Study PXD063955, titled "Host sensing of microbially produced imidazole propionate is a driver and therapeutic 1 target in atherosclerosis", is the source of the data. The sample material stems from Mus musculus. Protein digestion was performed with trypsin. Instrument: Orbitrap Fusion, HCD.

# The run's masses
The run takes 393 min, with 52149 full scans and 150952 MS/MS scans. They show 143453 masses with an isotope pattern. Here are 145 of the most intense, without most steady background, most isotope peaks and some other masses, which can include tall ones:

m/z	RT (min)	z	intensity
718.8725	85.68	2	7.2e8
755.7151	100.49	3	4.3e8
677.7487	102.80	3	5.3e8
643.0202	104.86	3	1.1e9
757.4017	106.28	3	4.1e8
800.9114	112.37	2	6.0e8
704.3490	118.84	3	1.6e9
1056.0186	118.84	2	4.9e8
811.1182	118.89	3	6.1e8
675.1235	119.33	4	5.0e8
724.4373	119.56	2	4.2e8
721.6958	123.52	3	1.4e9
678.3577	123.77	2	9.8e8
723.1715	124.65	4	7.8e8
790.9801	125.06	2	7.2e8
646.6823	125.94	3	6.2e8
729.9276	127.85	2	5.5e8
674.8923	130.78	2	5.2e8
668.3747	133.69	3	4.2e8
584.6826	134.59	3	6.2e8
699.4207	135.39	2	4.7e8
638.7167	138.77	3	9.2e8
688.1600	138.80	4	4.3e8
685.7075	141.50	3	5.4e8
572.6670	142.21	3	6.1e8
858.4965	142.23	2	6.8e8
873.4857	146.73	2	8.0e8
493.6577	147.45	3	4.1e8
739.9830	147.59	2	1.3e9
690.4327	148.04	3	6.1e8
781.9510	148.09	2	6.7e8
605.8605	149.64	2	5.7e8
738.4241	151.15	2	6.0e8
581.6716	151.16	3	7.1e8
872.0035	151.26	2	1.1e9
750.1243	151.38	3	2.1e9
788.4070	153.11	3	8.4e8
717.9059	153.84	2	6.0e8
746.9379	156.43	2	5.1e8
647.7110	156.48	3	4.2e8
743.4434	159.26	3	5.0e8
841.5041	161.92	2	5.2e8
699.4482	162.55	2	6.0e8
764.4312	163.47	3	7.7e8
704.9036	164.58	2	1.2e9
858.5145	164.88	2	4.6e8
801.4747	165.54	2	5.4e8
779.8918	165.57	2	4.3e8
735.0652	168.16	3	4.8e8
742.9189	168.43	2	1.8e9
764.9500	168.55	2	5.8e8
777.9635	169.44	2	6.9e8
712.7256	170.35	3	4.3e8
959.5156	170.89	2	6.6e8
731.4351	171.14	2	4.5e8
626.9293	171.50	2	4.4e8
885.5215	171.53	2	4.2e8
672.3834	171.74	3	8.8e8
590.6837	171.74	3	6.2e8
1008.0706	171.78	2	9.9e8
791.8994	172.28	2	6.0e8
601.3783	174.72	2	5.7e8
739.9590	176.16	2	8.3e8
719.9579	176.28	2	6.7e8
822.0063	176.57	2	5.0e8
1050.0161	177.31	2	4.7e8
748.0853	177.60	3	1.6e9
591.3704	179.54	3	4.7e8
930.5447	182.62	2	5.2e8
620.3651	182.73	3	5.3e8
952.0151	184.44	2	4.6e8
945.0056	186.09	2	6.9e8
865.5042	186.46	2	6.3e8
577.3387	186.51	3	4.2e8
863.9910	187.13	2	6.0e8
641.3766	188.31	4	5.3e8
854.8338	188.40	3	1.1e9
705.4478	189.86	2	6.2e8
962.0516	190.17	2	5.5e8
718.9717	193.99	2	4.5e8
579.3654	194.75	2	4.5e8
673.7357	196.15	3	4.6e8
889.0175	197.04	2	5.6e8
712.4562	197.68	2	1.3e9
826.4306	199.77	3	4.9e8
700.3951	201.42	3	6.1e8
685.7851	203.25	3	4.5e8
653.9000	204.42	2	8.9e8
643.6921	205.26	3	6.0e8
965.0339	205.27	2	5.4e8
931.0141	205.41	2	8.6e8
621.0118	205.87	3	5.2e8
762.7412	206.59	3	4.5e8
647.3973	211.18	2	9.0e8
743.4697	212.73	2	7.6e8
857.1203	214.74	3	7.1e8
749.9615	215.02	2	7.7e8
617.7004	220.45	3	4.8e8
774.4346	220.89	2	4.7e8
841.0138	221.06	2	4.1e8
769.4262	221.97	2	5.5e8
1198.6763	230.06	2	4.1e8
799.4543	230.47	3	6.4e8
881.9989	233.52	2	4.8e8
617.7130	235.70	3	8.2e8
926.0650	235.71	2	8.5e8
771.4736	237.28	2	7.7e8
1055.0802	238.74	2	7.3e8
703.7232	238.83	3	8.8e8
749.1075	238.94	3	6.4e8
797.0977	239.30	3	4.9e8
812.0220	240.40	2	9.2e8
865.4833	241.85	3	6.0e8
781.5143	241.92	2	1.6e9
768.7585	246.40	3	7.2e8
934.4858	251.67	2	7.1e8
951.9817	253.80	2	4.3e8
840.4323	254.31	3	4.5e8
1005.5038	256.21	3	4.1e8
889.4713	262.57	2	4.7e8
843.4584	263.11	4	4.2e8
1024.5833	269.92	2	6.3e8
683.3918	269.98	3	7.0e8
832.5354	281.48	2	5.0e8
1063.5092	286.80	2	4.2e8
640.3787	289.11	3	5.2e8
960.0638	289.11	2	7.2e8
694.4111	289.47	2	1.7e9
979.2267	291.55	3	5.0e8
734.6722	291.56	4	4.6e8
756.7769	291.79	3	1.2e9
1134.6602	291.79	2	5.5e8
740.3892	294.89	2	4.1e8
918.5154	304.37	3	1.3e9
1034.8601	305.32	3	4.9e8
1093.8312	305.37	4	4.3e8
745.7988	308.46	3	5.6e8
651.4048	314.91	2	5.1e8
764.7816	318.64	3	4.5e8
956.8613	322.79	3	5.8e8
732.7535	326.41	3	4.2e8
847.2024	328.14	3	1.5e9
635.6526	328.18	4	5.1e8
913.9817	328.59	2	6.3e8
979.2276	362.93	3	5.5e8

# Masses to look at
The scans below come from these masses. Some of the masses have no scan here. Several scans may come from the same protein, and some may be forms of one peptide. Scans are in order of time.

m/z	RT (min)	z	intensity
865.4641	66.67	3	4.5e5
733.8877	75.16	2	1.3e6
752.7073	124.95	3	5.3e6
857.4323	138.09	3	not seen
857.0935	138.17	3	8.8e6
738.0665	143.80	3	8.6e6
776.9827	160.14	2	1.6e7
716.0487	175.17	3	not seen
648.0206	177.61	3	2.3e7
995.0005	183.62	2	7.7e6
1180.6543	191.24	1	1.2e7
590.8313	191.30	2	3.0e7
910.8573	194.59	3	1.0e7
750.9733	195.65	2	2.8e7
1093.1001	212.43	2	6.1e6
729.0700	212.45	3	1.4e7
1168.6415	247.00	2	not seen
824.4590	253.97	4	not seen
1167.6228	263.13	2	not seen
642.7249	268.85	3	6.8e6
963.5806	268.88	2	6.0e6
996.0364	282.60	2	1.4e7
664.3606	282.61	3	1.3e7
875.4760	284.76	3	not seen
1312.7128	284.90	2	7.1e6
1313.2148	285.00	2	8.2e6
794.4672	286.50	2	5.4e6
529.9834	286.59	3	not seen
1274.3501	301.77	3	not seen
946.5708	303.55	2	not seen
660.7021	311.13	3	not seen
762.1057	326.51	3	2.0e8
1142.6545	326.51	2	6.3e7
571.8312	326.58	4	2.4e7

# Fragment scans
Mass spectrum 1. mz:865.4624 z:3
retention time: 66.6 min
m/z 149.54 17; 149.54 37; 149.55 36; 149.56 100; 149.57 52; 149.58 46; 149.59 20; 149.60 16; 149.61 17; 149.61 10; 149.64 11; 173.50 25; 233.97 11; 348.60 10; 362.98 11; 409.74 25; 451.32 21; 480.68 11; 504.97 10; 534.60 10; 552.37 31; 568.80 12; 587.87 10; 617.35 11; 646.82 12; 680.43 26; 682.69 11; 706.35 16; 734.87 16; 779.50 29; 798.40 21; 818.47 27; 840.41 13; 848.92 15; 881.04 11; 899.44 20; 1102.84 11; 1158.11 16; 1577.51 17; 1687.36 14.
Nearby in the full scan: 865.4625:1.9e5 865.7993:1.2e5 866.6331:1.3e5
Plausible peptides: {"(+304.21)-RLEN(+0.98)GSSSSSTTTTTVQTK(+304.21)": "90%"}
Source protein: Smoothelin (Smtn, Q921U8)
Annotated peaks: y1 at 451.32 | y2 at 552.37 | y3 at 680.43 | y4 at 779.50 | b4 at 818.47 | b4 2+ at 409.74 | b8 2+ at 568.80 | b11 2+ at 706.35 | b10-H2O 2+ at 646.82 | b13-H2O 2+ at 798.40 | b14-H2O 2+ at 848.92 | b15-H2O 2+ at 899.44

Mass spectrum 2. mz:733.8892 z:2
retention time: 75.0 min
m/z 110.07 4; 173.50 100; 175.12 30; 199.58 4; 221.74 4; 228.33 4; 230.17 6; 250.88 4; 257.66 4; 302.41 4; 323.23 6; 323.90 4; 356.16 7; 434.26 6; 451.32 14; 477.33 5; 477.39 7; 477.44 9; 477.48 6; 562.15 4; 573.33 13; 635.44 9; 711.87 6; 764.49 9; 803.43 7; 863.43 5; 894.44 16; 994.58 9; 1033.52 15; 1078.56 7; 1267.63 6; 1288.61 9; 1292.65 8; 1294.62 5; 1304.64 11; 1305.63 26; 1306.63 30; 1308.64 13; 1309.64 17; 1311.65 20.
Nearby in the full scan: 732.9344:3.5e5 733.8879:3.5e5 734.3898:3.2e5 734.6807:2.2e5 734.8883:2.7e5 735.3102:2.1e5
Plausible peptides: {"(+304.21)-ETETELAVDR": "99%"}
Source protein: Coordinator of PRMT5 and differentiation stimulator (Coprs, Q9CQ13)
Annotated peaks: y1 at 175.12 | y5 at 573.33 | y7 at 803.43 | y9 at 1033.52 | b1 at 434.26 | b5 at 894.44 | b7 at 1078.56 | b9 at 1292.65

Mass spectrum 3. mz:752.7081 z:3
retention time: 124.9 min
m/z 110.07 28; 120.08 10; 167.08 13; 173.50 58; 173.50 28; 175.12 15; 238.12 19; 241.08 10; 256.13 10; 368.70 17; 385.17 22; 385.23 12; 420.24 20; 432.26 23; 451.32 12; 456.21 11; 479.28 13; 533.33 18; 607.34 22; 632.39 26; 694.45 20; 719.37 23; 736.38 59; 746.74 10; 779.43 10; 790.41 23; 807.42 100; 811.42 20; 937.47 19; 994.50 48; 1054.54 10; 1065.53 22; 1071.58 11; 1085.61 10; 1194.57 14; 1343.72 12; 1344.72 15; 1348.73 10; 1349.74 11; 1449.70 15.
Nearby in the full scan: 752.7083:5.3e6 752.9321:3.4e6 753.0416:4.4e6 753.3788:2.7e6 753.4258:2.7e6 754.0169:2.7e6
Plausible peptides: {"(+304.21)-SSQEAPSAEAGFATADLSGR": "99%"}
Source protein: Coordinator of PRMT5 and differentiation stimulator (Coprs, Q9CQ13)
Annotated peaks: y1 at 175.12 | y4 at 432.26 | y7 at 719.37 | y8 at 790.41 | y9 at 937.47 | y10 at 994.50 | y11 at 1065.53 | y12 at 1194.57 | y15 at 1449.70 | b2 at 479.28 | b3 at 607.34 | b4 at 736.38 | b5 at 807.42 | a5 at 779.43 | internal APS-H2O at 238.12 | internal APS at 256.13 | internal EAPS at 385.17 | internal PSAEA at 456.21 | Imm-F at 120.08
Looks chimeric with: (+304.21)-DYLDGSVK(+304.21), 2+, precursor 752.93. Ions: y1 at 451.32 | y4 at 694.45 | b4 at 811.42 | b7 at 1054.54 | y7 at 1085.61

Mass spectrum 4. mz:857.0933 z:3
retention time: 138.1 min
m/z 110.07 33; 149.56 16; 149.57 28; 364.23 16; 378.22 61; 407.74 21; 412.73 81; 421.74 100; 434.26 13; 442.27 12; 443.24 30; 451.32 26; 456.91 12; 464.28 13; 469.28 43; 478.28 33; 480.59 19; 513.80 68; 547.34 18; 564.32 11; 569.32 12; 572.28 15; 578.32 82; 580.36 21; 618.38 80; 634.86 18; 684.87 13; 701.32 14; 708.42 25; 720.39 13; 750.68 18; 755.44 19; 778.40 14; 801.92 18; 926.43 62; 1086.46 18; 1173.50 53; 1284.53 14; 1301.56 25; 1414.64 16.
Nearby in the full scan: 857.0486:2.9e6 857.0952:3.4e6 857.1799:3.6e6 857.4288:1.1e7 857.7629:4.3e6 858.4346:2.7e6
Plausible peptides: {"(+304.21)-ELAHSLAELQSC(+57.02)PQEEGPGGR": "99%"}
Source protein: Smoothelin (Smtn, Q921U8)
Annotated peaks: y5 at 443.24 | y6 at 572.28 | y7 at 701.32 | y9 at 926.43 | y10 at 1086.46 | y11 at 1173.50 | y12 at 1301.56 | y13 at 1414.64 | b1 at 434.26 | b2 at 547.34 | b3 at 618.38 | b4 at 755.44 | b4 2+ at 378.22 | b5 2+ at 421.74 | b6 2+ at 478.28 | b7 2+ at 513.80 | b8 2+ at 578.32 | b9 2+ at 634.86 | y12-NH3 at 1284.53 | b5-H2O 2+ at 412.73 | b6-H2O 2+ at 469.28 | b8-H2O 2+ at 569.32 | Imm-H at 110.07

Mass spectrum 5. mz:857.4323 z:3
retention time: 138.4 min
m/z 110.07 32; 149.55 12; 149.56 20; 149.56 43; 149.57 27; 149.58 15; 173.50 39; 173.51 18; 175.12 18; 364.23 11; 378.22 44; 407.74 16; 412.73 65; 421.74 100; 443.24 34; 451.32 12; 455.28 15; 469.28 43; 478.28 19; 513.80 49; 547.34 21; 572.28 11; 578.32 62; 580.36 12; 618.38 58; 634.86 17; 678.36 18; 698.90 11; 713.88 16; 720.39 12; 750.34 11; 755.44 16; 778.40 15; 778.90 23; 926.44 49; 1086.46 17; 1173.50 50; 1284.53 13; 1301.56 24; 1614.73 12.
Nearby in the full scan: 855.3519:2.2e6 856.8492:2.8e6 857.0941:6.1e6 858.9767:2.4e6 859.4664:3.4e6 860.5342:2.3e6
Plausible peptides: {"(+304.21)-ELAHSLAELQSC(+57.02)PQEEGPGGR at M+1": "99%"}
Source protein: Smoothelin (Smtn, Q921U8)
Annotated peaks: y1 at 175.12 | y5 at 443.24 | y6 at 572.28 | y9 at 926.44 | y10 at 1086.46 | y11 at 1173.50 | y12 at 1301.56 | y15 at 1614.73 | b2 at 547.34 | b3 at 618.38 | b4 at 755.44 | b4 2+ at 378.22 | b5 2+ at 421.74 | b6 2+ at 478.28 | b7 2+ at 513.80 | b8 2+ at 578.32 | b9 2+ at 634.86 | b10 2+ at 698.90 | y12-NH3 at 1284.53 | b5-H2O 2+ at 412.73 | b6-H2O 2+ at 469.28 | Imm-H at 110.07

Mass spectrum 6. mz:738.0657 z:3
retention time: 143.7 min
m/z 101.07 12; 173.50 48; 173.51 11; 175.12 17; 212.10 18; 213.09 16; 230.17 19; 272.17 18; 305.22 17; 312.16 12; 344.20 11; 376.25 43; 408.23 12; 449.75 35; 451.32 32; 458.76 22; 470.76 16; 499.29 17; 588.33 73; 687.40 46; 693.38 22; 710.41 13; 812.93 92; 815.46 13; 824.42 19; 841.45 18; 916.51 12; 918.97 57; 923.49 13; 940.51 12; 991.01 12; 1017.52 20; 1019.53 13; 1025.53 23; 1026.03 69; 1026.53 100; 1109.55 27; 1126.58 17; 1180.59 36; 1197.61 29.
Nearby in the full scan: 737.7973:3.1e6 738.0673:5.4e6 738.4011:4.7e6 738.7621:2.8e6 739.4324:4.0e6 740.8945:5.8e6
Plausible peptides: {"(+304.21)-APDVQTVAGEVMGPQRPR": "99%"}
Source protein: WD repeat-containing protein 44 (Wdr44, Q6NVE8)
Annotated peaks: y1 at 175.12 | y2 at 272.17 | y6 at 710.41 | y7 at 841.45 | y8 at 940.51 | y8 2+ at 470.76 | y10 at 1126.58 | y11 at 1197.61 | y15 2+ at 812.93 | y17 2+ at 918.97 | b1 at 376.25 | b3 at 588.33 | b4 at 687.40 | b5 at 815.46 | b6 at 916.51 | y6-NH3 at 693.38 | y7-NH3 at 824.42 | y8-NH3 at 923.49 | y10-NH3 at 1109.55 | y11-NH3 at 1180.59 | internal PD at 213.09 | internal PDV at 312.16 | Imm-Q at 101.07 | whole tag at 305.22

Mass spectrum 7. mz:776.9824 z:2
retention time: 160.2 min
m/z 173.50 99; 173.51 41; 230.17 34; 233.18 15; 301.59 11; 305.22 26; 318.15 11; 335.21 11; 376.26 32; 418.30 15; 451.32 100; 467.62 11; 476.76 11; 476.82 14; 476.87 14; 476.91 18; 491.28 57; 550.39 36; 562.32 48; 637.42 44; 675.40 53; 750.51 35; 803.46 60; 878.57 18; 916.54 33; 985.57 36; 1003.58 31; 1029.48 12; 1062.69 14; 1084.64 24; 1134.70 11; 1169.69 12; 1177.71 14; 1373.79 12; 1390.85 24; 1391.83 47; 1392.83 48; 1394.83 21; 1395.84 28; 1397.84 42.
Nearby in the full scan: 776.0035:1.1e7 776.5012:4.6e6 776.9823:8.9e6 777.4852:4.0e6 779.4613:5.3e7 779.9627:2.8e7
Plausible peptides: {"(+304.21)-ADALQLSVK(+304.21)": "99%"}
Source protein: Bifunctional arginine demethylase and lysyl-hydroxylase JMJD6 (Jmjd6, Q9ERI5)
Annotated peaks: y1 at 451.32 | y2 at 550.39 | y3 at 637.42 | y4 at 750.51 | y5 at 878.57 | y7 at 1062.69 | y8 at 1177.71 | b1 at 376.26 | b2 at 491.28 | b3 at 562.32 | b4 at 675.40 | b5 at 803.46 | b6 at 916.54 | b7 at 1003.58 | b7-H2O at 985.57 | b8-H2O at 1084.64 | whole tag at 305.22

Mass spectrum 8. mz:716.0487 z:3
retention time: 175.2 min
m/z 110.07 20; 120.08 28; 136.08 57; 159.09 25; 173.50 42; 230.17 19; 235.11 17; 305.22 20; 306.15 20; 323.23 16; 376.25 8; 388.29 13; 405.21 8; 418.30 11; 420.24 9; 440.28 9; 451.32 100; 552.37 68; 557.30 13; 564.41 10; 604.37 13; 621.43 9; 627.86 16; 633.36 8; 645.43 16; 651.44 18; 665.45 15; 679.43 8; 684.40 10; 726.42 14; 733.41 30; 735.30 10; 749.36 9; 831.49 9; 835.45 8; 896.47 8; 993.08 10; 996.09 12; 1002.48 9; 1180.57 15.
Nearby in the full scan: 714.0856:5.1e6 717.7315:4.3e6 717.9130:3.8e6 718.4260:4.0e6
Plausible peptides: {"(+304.21)-ISQSDSEEWESLK(+304.21)": "75%", "other": "25%"}
Source protein: Centromere protein P (Cenpp, Q9CZ92), if the peptide is right
Annotated peaks: y1 at 451.32 | y2 at 564.41 | y3 at 651.44 | b1 at 418.30 | b5 at 835.45 | b8 at 1180.57 | Imm-W at 159.09 | whole tag at 305.22

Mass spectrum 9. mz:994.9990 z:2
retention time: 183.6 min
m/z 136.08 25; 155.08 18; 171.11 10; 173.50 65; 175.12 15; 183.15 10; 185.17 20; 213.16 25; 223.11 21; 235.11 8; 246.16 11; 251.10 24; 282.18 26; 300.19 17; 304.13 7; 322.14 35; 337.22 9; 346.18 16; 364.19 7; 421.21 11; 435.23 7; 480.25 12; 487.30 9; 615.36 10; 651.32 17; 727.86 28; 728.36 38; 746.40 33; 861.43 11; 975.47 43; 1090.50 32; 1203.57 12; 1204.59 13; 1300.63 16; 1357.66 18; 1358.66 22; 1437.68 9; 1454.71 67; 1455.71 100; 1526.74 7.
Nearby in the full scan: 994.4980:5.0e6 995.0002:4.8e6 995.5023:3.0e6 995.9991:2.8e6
Plausible peptides: none found

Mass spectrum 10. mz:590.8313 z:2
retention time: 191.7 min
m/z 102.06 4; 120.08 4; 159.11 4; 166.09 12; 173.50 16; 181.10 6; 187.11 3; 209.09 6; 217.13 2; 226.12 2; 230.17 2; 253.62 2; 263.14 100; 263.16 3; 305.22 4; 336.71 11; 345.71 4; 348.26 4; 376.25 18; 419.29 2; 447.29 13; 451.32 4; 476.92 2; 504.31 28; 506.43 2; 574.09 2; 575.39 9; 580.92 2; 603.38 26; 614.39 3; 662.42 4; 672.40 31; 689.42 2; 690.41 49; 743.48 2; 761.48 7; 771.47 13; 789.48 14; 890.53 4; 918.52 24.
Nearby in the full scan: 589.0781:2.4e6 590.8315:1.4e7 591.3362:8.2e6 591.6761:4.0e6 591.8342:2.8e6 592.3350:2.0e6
Plausible peptides: {"(+304.21)-AAGVSVEPF": "99%"}
Source protein: Large ribosomal subunit protein P1 (Rplp1, P47955)
Annotated peaks: y1 at 166.09 | y2 at 263.14 | b1 at 376.25 | b2 at 447.29 | b3 at 504.31 | b4 at 603.38 | b5 at 690.41 | b6 at 789.48 | b7 at 918.52 | b5-H2O at 672.40 | b6-H2O at 771.47 | a1 at 348.26 | a2 at 419.29 | a4 at 575.39 | a5 at 662.42 | a6 at 761.48 | a7 at 890.53 | internal VS-CO at 159.11 | internal VS at 187.11 | Imm-E at 102.06 | Imm-F at 120.08 | whole tag at 305.22

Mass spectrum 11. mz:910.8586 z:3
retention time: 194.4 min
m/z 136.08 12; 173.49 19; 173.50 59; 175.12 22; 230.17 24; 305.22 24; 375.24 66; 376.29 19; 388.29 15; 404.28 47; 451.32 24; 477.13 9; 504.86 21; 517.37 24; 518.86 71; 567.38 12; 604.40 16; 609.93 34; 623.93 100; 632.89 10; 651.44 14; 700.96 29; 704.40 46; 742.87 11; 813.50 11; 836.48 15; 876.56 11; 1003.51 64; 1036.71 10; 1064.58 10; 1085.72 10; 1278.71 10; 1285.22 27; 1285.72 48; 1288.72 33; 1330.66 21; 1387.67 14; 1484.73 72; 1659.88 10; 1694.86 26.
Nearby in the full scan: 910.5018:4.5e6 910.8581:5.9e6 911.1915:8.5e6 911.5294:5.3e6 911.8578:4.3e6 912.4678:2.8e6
Plausible peptides: {"(+304.21)-VISK(+304.21)PLPGPTEPSDTLDSIR": "99%"}
Source protein: Smoothelin (Smtn, Q921U8)
Annotated peaks: y1 at 175.12 | y3 at 375.24 | y6 at 704.40 | y9 at 1003.51 | y12 at 1330.66 | y13 at 1387.67 | y14 at 1484.73 | y14 2+ at 742.87 | y16 at 1694.86 | b1 at 404.28 | b2 at 517.37 | b3 at 604.40 | b4 at 1036.71 | b4 2+ at 518.86 | b5 2+ at 567.38 | b6 2+ at 623.93 | b8 2+ at 700.96 | a1 at 376.29 | whole tag at 305.22

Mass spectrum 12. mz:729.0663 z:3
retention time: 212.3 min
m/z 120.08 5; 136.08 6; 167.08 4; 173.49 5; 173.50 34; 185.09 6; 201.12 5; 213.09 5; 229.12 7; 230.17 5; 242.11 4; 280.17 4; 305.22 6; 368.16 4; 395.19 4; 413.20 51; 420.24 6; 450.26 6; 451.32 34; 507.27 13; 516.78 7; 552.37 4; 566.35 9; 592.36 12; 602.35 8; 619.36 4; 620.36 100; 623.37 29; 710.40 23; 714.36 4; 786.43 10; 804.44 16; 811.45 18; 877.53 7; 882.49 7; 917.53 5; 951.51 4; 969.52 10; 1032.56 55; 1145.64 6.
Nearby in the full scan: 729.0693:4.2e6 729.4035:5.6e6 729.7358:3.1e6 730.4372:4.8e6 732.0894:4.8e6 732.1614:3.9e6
Plausible peptides: {"(+304.21)-DSLPSLDLASATSGDK(+304.21)": "99%"}
Source protein: WD repeat-containing protein 44 (Wdr44, Q6NVE8)
Annotated peaks: y1 at 451.32 | y2 at 566.35 | y3 at 623.37 | y4 at 710.40 | y5 at 811.45 | y6 at 882.49 | y7 at 969.52 | b1 at 420.24 | b2 at 507.27 | b3 at 620.36 | b5 at 804.44 | b6 at 917.53 | b7 at 1032.56 | b8 at 1145.64 | y7-H2O at 951.51 | b3-H2O at 602.35 | b5-H2O at 786.43 | a3 at 592.36 | internal PS-H2O at 167.08 | internal PS at 185.09 | internal SL at 201.12 | internal LD at 229.12 | internal PSLD at 413.20 | whole tag at 305.22

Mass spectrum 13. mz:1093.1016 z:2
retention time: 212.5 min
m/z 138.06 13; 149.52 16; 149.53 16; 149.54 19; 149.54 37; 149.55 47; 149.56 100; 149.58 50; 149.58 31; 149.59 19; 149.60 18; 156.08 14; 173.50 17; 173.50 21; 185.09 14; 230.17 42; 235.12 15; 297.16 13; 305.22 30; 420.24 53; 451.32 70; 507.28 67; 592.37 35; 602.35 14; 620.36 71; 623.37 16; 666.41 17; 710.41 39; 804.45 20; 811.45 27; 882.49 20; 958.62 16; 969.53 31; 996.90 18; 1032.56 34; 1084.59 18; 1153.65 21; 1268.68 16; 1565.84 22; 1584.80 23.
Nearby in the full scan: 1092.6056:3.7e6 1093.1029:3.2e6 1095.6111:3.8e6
The same neutral mass as scan 12, in a different charge state and at about the same time. Shared peaks include that scan's b5, b7, y1, y3, y4, y5, y6 and y7.
Plausible peptides: {"(+304.21)-DSLPSLDLASATSGDK(+304.21)": "99%"}
Source protein: WD repeat-containing protein 44 (Wdr44, Q6NVE8)
Annotated peaks: y1 at 451.32 | y3 at 623.37 | y4 at 710.41 | y5 at 811.45 | y6 at 882.49 | y7 at 969.53 | y9 at 1153.65 | y10 at 1268.68 | y13 at 1565.84 | b1 at 420.24 | b2 at 507.28 | b3 at 620.36 | b5 at 804.45 | b7 at 1032.56 | b3-H2O at 602.35 | a3 at 592.37 | p-NH3 2+ at 1084.59 | internal PS at 185.09 | whole tag at 305.22

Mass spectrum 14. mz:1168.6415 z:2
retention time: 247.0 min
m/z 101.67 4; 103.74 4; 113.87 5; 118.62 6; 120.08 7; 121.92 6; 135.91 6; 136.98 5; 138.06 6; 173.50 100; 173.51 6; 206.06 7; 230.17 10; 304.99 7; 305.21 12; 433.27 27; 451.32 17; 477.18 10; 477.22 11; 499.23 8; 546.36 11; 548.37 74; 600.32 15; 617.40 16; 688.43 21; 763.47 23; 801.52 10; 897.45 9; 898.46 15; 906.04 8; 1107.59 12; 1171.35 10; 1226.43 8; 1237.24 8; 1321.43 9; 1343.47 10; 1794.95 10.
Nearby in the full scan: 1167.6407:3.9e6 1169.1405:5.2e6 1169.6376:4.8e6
Plausible peptides: {"(+304.21)-QLAALGQNEPLPAEAPWAR": "90%"}
Source protein: Rho guanine nucleotide exchange factor 2 (Arhgef2, Q60875)
Annotated peaks: y5 at 600.32 | y8 at 897.45 | y10 at 1107.59 | b1 at 433.27 | b2 at 546.36 | b3 at 617.40 | b4 at 688.43 | b5 at 801.52 | whole tag at 305.21

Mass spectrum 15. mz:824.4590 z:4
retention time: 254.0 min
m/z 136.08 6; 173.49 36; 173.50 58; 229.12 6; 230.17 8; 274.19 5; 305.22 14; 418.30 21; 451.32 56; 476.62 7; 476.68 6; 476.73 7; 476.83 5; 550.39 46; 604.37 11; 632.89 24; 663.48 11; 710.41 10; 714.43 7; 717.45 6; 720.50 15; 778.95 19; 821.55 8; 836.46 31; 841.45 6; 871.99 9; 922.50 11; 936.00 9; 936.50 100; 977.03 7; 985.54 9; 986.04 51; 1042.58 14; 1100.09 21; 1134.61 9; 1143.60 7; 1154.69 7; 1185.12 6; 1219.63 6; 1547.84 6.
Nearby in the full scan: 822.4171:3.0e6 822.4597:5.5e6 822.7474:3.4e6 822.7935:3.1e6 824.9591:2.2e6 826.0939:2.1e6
Plausible peptides: {"(+304.21)-LEGIDK(+304.21)YEDAEVLDSTSTGIVK(+304.21)": "99%"}
Source protein: WD repeat-containing protein 44 (Wdr44, Q6NVE8)
Annotated peaks: y1 at 451.32 | y2 at 550.39 | y3 at 663.48 | y4 at 720.50 | y5 at 821.55 | b1 at 418.30 | b3 at 604.37 | b4 at 717.45 | b6 2+ at 632.89 | b7 2+ at 714.43 | b8 2+ at 778.95 | b9 2+ at 836.46 | b10 2+ at 871.99 | b11 2+ at 936.50 | b12 2+ at 986.04 | b13 2+ at 1042.58 | b14 2+ at 1100.09 | b15 2+ at 1143.60 | b12-H2O 2+ at 977.03 | b15-H2O 2+ at 1134.61 | b16-H2O 2+ at 1185.12 | internal ID at 229.12 | Imm-Y at 136.08 | whole tag at 305.22

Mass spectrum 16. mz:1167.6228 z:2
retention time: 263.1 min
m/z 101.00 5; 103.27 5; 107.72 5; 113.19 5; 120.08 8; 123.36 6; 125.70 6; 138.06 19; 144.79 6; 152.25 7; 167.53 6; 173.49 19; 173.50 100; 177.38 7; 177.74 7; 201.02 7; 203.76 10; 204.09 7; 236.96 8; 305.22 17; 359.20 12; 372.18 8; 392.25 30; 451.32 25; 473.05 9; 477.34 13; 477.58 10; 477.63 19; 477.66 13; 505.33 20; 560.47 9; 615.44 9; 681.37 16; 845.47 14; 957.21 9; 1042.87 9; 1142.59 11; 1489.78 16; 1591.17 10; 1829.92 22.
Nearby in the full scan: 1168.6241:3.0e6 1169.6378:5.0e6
Plausible peptides: {"(+304.21)-SLPAGDALYLSFNPPQPSR": "90%"}
Source protein: Rho guanine nucleotide exchange factor 2 (Arhgef2, Q60875)
Annotated peaks: y3 at 359.20 | y6 at 681.37 | y10 at 1142.59 | y13 at 1489.78 | y17 at 1829.92 | b1 at 392.25 | b2 at 505.33 | b6 at 845.47 | a2 at 477.34 | Imm-F at 120.08 | whole tag at 305.22

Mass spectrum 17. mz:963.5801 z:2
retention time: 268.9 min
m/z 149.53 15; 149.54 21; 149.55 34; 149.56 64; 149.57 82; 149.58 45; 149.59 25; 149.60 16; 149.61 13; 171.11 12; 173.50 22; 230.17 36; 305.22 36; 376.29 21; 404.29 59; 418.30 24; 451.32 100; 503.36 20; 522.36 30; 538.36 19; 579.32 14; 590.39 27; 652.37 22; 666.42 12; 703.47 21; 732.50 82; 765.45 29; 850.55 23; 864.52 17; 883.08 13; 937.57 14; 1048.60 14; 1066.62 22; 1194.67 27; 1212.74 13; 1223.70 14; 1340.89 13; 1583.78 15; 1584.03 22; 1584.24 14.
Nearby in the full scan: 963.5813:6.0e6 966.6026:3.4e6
Plausible peptides: {"(+304.21)-VVSLFSEQPLAK(+304.21)": "99%"}
Source protein: Small ribosomal subunit protein mS33 (Mrps33, Q9D2R8)
Annotated peaks: y1 at 451.32 | y2 at 522.36 | y4 at 732.50 | y8 at 1223.70 | b1 at 404.29 | b2 at 503.36 | b3 at 590.39 | b4 at 703.47 | b5 at 850.55 | b6 at 937.57 | b7 at 1066.62 | b8 at 1194.67 | b7-H2O at 1048.60 | a1 at 376.29 | whole tag at 305.22

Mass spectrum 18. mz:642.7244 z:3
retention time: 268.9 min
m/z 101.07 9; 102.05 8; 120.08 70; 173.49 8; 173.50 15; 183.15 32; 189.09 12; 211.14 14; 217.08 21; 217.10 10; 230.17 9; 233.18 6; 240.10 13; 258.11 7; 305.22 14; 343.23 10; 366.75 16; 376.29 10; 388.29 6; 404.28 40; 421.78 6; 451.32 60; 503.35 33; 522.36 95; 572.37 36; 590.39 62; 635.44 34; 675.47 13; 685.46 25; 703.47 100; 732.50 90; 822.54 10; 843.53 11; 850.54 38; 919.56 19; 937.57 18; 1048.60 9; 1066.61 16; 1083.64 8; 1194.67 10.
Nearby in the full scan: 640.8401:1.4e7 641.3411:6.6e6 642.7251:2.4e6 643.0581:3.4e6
Same neutral mass as scan 17, in a different charge state and at about the same time. The peaks in common include scan 17's b4, b5, b6, b7, b8, y1, y2 and y4.
Plausible peptides: {"(+304.21)-VVSLFSEQPLAK(+304.21)": "99%"}
Source protein: Small ribosomal subunit protein mS33 (Mrps33, Q9D2R8)
Annotated peaks: y1 at 451.32 | y2 at 522.36 | y3 at 635.44 | y4 at 732.50 | y4 2+ at 366.75 | b1 at 404.28 | b2 at 503.35 | b3 at 590.39 | b4 at 703.47 | b5 at 850.54 | b6 at 937.57 | b7 at 1066.61 | b8 at 1194.67 | y5-NH3 at 843.53 | b3-H2O at 572.37 | b4-H2O at 685.46 | b6-H2O at 919.56 | b7-H2O at 1048.60 | a1 at 376.29 | a4 at 675.47 | a5 at 822.54 | internal PL-CO at 183.15 | internal SE-CO at 189.09 | internal PL at 211.14 | internal SE at 217.08 | internal EQ-H2O at 240.10 | internal EQ at 258.11 | Imm-Q at 101.07 | Imm-E at 102.05 | Imm-F at 120.08 | whole tag at 305.22

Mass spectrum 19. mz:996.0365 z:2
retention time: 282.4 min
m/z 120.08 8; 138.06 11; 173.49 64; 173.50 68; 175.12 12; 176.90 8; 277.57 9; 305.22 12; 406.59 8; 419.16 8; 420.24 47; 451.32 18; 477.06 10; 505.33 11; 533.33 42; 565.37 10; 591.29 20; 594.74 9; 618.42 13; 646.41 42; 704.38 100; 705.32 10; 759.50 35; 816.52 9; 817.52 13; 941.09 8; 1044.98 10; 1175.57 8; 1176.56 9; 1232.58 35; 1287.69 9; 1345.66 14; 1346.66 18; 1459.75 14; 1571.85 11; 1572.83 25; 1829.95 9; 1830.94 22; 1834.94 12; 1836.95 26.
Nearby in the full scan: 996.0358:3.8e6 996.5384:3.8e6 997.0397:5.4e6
Plausible peptides: {"(+304.21)-DLLLGPC(+57.02)VDLPMTSR": "99%"}
Source protein: Rho guanine nucleotide exchange factor 2 (Arhgef2, Q60875)
Annotated peaks: y1 at 175.12 | y5 at 591.29 | y6 at 704.38 | y10 at 1175.57 | y11 at 1232.58 | y12 at 1345.66 | y14 at 1571.85 | b1 at 420.24 | b2 at 533.33 | b3 at 646.41 | b4 at 759.50 | b5 at 816.52 | b9 at 1287.69 | a2 at 505.33 | a3 at 618.42 | whole tag at 305.22 | y12 isotope at 1346.66

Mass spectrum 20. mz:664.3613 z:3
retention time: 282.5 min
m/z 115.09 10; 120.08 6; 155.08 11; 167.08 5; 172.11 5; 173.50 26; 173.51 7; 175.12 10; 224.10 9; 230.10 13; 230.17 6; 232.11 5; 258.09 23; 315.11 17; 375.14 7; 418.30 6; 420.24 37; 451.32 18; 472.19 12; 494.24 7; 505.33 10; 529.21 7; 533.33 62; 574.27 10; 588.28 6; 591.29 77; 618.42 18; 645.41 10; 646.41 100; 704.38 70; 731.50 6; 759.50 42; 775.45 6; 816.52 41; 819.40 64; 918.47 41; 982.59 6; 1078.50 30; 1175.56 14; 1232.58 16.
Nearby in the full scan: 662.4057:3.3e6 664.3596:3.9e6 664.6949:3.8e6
Same neutral mass as scan 19, at another charge and at about the same time. Shared peaks include scan 19's b3, b4, b5, y1, y5, y6, y10 and y11.
Plausible peptides: {"(+304.21)-DLLLGPC(+57.02)VDLPMTSR": "99%"}
Source protein: Rho guanine nucleotide exchange factor 2 (Arhgef2, Q60875)
Annotated peaks: y1 at 175.12 | y4 at 494.24 | y5 at 591.29 | y6 at 704.38 | y7 at 819.40 | y8 at 918.47 | y9 at 1078.50 | y10 at 1175.56 | y10 2+ at 588.28 | y11 at 1232.58 | b1 at 420.24 | b2 at 533.33 | b3 at 646.41 | b4 at 759.50 | b5 at 816.52 | y5-NH3 at 574.27 | a2 at 505.33 | a3 at 618.42 | a4 at 731.50 | internal GP at 155.08 | internal PC(+57.02)-CO at 230.10 | internal PC(+57.02) at 258.09 | internal GPC(+57.02) at 315.11 | internal C(+57.02)VD at 375.14 | internal PC(+57.02)VD at 472.19

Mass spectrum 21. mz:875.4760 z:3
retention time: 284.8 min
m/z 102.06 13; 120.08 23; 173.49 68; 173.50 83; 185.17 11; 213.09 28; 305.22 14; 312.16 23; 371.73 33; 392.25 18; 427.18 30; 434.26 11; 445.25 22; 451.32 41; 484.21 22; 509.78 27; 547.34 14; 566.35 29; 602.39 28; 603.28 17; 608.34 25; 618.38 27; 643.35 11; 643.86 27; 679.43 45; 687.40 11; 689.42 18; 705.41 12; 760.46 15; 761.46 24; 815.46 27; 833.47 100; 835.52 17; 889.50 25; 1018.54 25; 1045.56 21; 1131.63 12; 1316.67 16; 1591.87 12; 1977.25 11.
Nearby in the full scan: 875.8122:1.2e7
Plausible peptides: {"(+304.21)-SPLSAEELTAIEDEGVLDK(+304.21)": "99%"}
Source protein: Smoothelin (Smtn, Q921U8)
Annotated peaks: y1 at 451.32 | y2 at 566.35 | y3 at 679.43 | y5 at 835.52 | b1 at 392.25 | b3 at 602.39 | b4 at 689.42 | b5 at 760.46 | b6 at 889.50 | b7 at 1018.54 | b8 at 1131.63 | Imm-E at 102.06 | whole tag at 305.22

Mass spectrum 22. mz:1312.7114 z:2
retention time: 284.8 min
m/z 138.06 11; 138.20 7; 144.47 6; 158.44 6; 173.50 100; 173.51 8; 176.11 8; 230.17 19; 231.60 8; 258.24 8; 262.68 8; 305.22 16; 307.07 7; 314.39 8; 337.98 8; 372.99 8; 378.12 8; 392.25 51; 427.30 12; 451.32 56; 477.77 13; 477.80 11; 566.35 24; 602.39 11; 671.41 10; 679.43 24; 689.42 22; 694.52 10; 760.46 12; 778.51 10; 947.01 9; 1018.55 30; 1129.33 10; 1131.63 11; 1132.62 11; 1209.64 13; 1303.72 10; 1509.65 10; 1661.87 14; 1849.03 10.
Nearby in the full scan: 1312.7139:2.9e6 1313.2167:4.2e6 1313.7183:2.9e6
Same neutral mass as scan 21, at another charge and at about the same time. The peaks in common include that scan's b3, b4, b5, b7, b8, y1, y2 and y3.
Plausible peptides: {"(+304.21)-SPLSAEELTAIEDEGVLDK(+304.21)": "99%"}
Source protein: Smoothelin (Smtn, Q921U8)
Annotated peaks: y1 at 451.32 | y2 at 566.35 | y3 at 679.43 | y4 at 778.51 | b1 at 392.25 | b3 at 602.39 | b4 at 689.42 | b5 at 760.46 | b7 at 1018.55 | b8 at 1131.63 | b10 at 1303.72 | b4-H2O at 671.41 | whole tag at 305.22 | b8 isotope at 1132.62

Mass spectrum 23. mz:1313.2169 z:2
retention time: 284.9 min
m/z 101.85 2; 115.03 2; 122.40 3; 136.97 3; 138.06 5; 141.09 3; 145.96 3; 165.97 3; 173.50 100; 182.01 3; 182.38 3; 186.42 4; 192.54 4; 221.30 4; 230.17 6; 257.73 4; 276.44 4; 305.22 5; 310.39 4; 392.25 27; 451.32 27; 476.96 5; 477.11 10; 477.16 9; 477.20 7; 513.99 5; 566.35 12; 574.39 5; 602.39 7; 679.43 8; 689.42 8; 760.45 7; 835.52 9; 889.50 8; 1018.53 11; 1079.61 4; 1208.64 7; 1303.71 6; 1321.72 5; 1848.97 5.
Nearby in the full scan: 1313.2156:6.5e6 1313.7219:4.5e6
Plausible peptides: {"(+304.21)-SPLSAEELTAIEDEGVLDK(+304.21) at M+1": "99%"}
Source protein: Smoothelin (Smtn, Q921U8)
Annotated peaks: y1 at 451.32 | y2 at 566.35 | y3 at 679.43 | y5 at 835.52 | y8 at 1208.64 | y9 at 1321.72 | b1 at 392.25 | b3 at 602.39 | b4 at 689.42 | b5 at 760.45 | b6 at 889.50 | b7 at 1018.53 | b10 at 1303.71 | a3 at 574.39 | whole tag at 305.22

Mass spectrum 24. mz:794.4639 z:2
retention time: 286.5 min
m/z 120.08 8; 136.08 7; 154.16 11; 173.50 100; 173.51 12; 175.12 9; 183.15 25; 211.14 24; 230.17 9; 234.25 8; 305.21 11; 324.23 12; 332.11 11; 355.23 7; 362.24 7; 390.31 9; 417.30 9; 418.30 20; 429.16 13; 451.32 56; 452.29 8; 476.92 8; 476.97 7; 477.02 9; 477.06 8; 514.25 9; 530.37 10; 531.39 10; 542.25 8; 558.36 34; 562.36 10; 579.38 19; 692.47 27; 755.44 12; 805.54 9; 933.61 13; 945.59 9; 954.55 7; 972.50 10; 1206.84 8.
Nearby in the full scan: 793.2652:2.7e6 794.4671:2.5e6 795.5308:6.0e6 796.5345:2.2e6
Plausible peptides: {"TDDPLLQLLQK(+304.21)": "99%"}
Source protein: m7GpppX diphosphatase (Dcps, Q9DAR7)
Annotated peaks: y1 at 451.32 | y2 at 579.38 | y3 at 692.47 | y4 at 805.54 | y5 at 933.61 | b3 at 332.11 | b4 at 429.16 | b5 at 542.25 | y2-NH3 at 562.36 | a5 at 514.25 | internal PLL at 324.23 | internal LLQ at 355.23 | internal PLLQ at 452.29 | whole tag at 305.21

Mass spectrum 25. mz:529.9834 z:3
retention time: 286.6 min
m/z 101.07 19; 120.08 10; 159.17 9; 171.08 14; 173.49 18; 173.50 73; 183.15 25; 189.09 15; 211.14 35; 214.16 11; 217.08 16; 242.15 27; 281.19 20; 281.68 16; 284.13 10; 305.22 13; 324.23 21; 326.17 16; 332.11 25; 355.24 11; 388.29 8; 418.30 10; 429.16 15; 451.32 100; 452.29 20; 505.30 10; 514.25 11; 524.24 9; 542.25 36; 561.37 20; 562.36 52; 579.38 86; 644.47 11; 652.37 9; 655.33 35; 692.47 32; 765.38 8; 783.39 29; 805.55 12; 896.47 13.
Same neutral mass as scan 24, at another charge and at about the same time. Shared peaks include scan 24's b3, b4, b5, y1, y2, y3 and y4.
Plausible peptides: {"TDDPLLQLLQK(+304.21)": "99%"}
Source protein: m7GpppX diphosphatase (Dcps, Q9DAR7)
Annotated peaks: y1 at 451.32 | y2 at 579.38 | y3 at 692.47 | y4 at 805.55 | b2 at 217.08 | b3 at 332.11 | b4 at 429.16 | b5 at 542.25 | b6 at 655.33 | b7 at 783.39 | b8 at 896.47 | y2-H2O at 561.37 | y2-NH3 at 562.36 | y2-NH3 2+ at 281.68 | b5-H2O at 524.24 | b7-H2O at 765.38 | a2 at 189.09 | a5 at 514.25 | internal PL-CO at 183.15 | internal PL at 211.14 | internal LQ-CO at 214.16 | internal LQ at 242.15 | internal PLL at 324.23 | internal DPL at 326.17 | internal LLQ at 355.24 | internal PLLQ at 452.29 | Imm-Q at 101.07 | whole tag at 305.22

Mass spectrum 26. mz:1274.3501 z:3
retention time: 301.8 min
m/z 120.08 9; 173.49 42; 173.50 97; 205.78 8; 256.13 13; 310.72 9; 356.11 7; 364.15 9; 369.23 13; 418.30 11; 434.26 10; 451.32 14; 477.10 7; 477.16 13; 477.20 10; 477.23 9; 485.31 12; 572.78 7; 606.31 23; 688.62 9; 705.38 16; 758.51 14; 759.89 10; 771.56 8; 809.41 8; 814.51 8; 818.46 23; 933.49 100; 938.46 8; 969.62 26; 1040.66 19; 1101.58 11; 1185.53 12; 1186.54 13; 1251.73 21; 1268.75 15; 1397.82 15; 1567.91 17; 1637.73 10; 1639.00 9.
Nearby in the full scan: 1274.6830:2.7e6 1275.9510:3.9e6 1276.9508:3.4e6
Plausible peptides: {"(+304.21)-EGDVLDPASLDTLSTTDFAAVEEVAPAK(+304.21)PPR at M+1": "90%"}
Source protein: WD repeat-containing protein 44 (Wdr44, Q6NVE8)
Annotated peaks: y3 at 369.23 | y6 at 969.62 | y6 2+ at 485.31 | y7 at 1040.66 | y9 at 1268.75 | y10 at 1397.82 | y12 at 1567.91 | b1 at 434.26 | b3 at 606.31 | b4 at 705.38 | b5 at 818.46 | b6 at 933.49 | b8 at 1101.58 | y9-NH3 at 1251.73 | internal PAS at 256.13 | internal TDF at 364.15 | Imm-F at 120.08

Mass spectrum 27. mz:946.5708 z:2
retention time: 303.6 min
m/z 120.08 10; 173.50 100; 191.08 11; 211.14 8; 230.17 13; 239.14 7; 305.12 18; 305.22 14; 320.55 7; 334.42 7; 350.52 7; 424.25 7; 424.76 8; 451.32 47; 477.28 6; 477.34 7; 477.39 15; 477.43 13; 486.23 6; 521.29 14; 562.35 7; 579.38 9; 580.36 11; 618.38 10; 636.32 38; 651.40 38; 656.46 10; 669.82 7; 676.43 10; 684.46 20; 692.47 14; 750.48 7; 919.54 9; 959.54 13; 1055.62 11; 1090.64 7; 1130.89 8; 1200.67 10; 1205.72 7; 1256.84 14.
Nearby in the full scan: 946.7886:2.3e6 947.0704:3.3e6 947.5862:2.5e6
Compared with scan 25, this peptide measures about 304.20 Da heavier. The peaks in common include that scan's y1, y2 and y3. Shifted by that mass: that scan's b2 to 521.29, b3 to 636.32, b6 to 959.54, b8 to 1200.67.
Plausible peptides: {"(+304.21)-TDDPLLQLLQK(+304.21)": "99%"}
Source protein: m7GpppX diphosphatase (Dcps, Q9DAR7)
Annotated peaks: y1 at 451.32 | y2 at 579.38 | y3 at 692.47 | y8 at 1256.84 | b2 at 521.29 | b3 at 636.32 | b6 at 959.54 | b8 at 1200.67 | y2-NH3 at 562.35 | whole tag at 305.22

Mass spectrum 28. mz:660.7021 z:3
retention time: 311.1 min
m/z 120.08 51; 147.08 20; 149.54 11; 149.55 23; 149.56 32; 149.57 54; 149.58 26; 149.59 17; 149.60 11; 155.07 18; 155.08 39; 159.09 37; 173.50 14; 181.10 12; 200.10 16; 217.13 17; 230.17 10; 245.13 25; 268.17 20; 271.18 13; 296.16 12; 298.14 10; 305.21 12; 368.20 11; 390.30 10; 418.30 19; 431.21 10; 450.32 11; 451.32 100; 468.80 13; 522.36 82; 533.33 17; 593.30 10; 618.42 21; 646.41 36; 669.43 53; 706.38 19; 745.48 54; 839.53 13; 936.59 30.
Plausible peptides: {"AAGVSVEPFWPGLFAK(+304.21)": "90%"}
Source protein: Large ribosomal subunit protein P1 (Rplp1, P47955)
Annotated peaks: y1 at 451.32 | y2 at 522.36 | y3 at 669.43 | y5 at 839.53 | y6 at 936.59 | y6 2+ at 468.80 | b3 at 200.10 | b5-H2O at 368.20 | internal PG at 155.08 | internal PF-CO at 217.13 | internal PF at 245.13 | internal PGL at 268.17 | internal PFW at 431.21 | Imm-F at 120.08 | Imm-W at 159.09 | whole tag at 305.21

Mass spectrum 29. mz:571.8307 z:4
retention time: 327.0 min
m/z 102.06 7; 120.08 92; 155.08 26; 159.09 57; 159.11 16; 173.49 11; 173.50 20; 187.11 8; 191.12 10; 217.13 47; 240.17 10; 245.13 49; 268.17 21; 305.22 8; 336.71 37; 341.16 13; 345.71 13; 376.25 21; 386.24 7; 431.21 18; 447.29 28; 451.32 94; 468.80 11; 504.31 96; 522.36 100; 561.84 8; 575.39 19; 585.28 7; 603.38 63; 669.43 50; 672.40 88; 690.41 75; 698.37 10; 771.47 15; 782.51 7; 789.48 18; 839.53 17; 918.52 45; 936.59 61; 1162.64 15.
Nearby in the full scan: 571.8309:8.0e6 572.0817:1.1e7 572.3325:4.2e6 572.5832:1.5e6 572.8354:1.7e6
Compared with scan 28, this peptide measures about 304.21 Da heavier. Recurring here: scan 28's y1, y2, y3, y5, y6 and y6 2+. Shifted by that mass: scan 28's b3 to 504.31.
Plausible peptides: {"(+304.21)-AAGVSVEPFWPGLFAK(+304.21)": "99%"}
Source protein: Large ribosomal subunit protein P1 (Rplp1, P47955)
Annotated peaks: y1 at 451.32 | y2 at 522.36 | y3 at 669.43 | y4 at 782.51 | y5 at 839.53 | y6 at 936.59 | y6 2+ at 468.80 | y7 2+ at 561.84 | b1 at 376.25 | b2 at 447.29 | b3 at 504.31 | b4 at 603.38 | b5 at 690.41 | b6 at 789.48 | b7 at 918.52 | b9 at 1162.64 | b5-H2O at 672.40 | b6-H2O at 771.47 | a4 at 575.39 | internal PG at 155.08 | internal VS-CO at 159.11 | internal VS at 187.11 | internal PF-CO at 217.13 | internal PF at 245.13 | internal PGL at 268.17 | internal WPG at 341.16 | internal PFW at 431.21 | internal PFWPG at 585.28 | internal PFWPGL at 698.37 | Imm-E at 102.06 | Imm-F at 120.08 | Imm-W at 159.09 | whole tag at 305.22

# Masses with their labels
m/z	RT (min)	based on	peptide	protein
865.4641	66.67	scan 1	(+304.21)-RLEN(+0.98)GSSSSSTTTTTVQTK(+304.21)	Smtn
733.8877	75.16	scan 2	(+304.21)-ETETELAVDR	Coprs
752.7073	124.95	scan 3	(+304.21)-SSQEAPSAEAGFATADLSGR	Coprs
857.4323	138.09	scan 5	(+304.21)-ELAHSLAELQSC(+57.02)PQEEGPGGR at M+1	Smtn
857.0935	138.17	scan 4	(+304.21)-ELAHSLAELQSC(+57.02)PQEEGPGGR	Smtn
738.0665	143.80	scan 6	(+304.21)-APDVQTVAGEVMGPQRPR	Wdr44
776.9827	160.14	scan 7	(+304.21)-ADALQLSVK(+304.21)	Jmjd6
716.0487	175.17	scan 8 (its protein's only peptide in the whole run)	(+304.21)-ISQSDSEEWESLK(+304.21) (uncertain)	Cenpp, if the peptide is right (rests on one peptide)
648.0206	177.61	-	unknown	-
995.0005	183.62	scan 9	unknown	-
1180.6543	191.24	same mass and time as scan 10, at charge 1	(+304.21)-AAGVSVEPF	Rplp1
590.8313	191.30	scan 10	(+304.21)-AAGVSVEPF	Rplp1
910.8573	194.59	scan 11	(+304.21)-VISK(+304.21)PLPGPTEPSDTLDSIR	Smtn
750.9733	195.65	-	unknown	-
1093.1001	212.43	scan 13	(+304.21)-DSLPSLDLASATSGDK(+304.21)	Wdr44
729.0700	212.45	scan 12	(+304.21)-DSLPSLDLASATSGDK(+304.21)	Wdr44
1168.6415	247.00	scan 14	(+304.21)-QLAALGQNEPLPAEAPWAR	Arhgef2
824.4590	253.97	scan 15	(+304.21)-LEGIDK(+304.21)YEDAEVLDSTSTGIVK(+304.21)	Wdr44
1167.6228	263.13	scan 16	(+304.21)-SLPAGDALYLSFNPPQPSR	Arhgef2
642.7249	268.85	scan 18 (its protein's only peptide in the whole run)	(+304.21)-VVSLFSEQPLAK(+304.21)	Mrps33 (rests on one peptide)
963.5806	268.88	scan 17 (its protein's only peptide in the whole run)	(+304.21)-VVSLFSEQPLAK(+304.21)	Mrps33 (rests on one peptide)
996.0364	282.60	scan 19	(+304.21)-DLLLGPC(+57.02)VDLPMTSR	Arhgef2
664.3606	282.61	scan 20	(+304.21)-DLLLGPC(+57.02)VDLPMTSR	Arhgef2
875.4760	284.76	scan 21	(+304.21)-SPLSAEELTAIEDEGVLDK(+304.21)	Smtn
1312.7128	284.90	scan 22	(+304.21)-SPLSAEELTAIEDEGVLDK(+304.21)	Smtn
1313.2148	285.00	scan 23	(+304.21)-SPLSAEELTAIEDEGVLDK(+304.21) at M+1	Smtn
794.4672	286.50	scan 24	TDDPLLQLLQK(+304.21)	Dcps
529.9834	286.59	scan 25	TDDPLLQLLQK(+304.21)	Dcps
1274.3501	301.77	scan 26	(+304.21)-EGDVLDPASLDTLSTTDFAAVEEVAPAK(+304.21)PPR at M+1	Wdr44
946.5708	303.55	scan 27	(+304.21)-TDDPLLQLLQK(+304.21)	Dcps
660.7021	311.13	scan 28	AAGVSVEPFWPGLFAK(+304.21)	Rplp1
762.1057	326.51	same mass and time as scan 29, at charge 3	(+304.21)-AAGVSVEPFWPGLFAK(+304.21)	Rplp1
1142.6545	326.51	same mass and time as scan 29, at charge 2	(+304.21)-AAGVSVEPFWPGLFAK(+304.21)	Rplp1
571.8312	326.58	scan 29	(+304.21)-AAGVSVEPFWPGLFAK(+304.21)	Rplp1

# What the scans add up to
- Scans 1, 4, 5, 11, 21, 22 and 23: 4 peptides of Smoothelin (Smtn, Q921U8). These scans cover residues 261-280, 397-417, 574-592 and 692-710 of its 923 residues.
- Scans 2 and 3: 2 peptides of Coordinator of PRMT5 and differentiation stimulator (Coprs, Q9CQ13). These scans cover residues 15-44 of its 173 residues.
- Scans 6, 12, 13, 15 and 26: 4 peptides of WD repeat-containing protein 44 (Wdr44, Q6NVE8). These scans cover residues 188-218, 301-316, 326-343 and 867-888 of its 915 residues.
- Scans 10, 28 and 29: 2 peptides of Large ribosomal subunit protein P1 (Rplp1, P47955). These scans cover residues 34-49 of its 114 residues.
- Scans 14, 16, 19 and 20: 3 peptides of Rho guanine nucleotide exchange factor 2 (Arhgef2, Q60875). These scans cover residues 668-682, 858-876 and 885-903 of its 985 residues.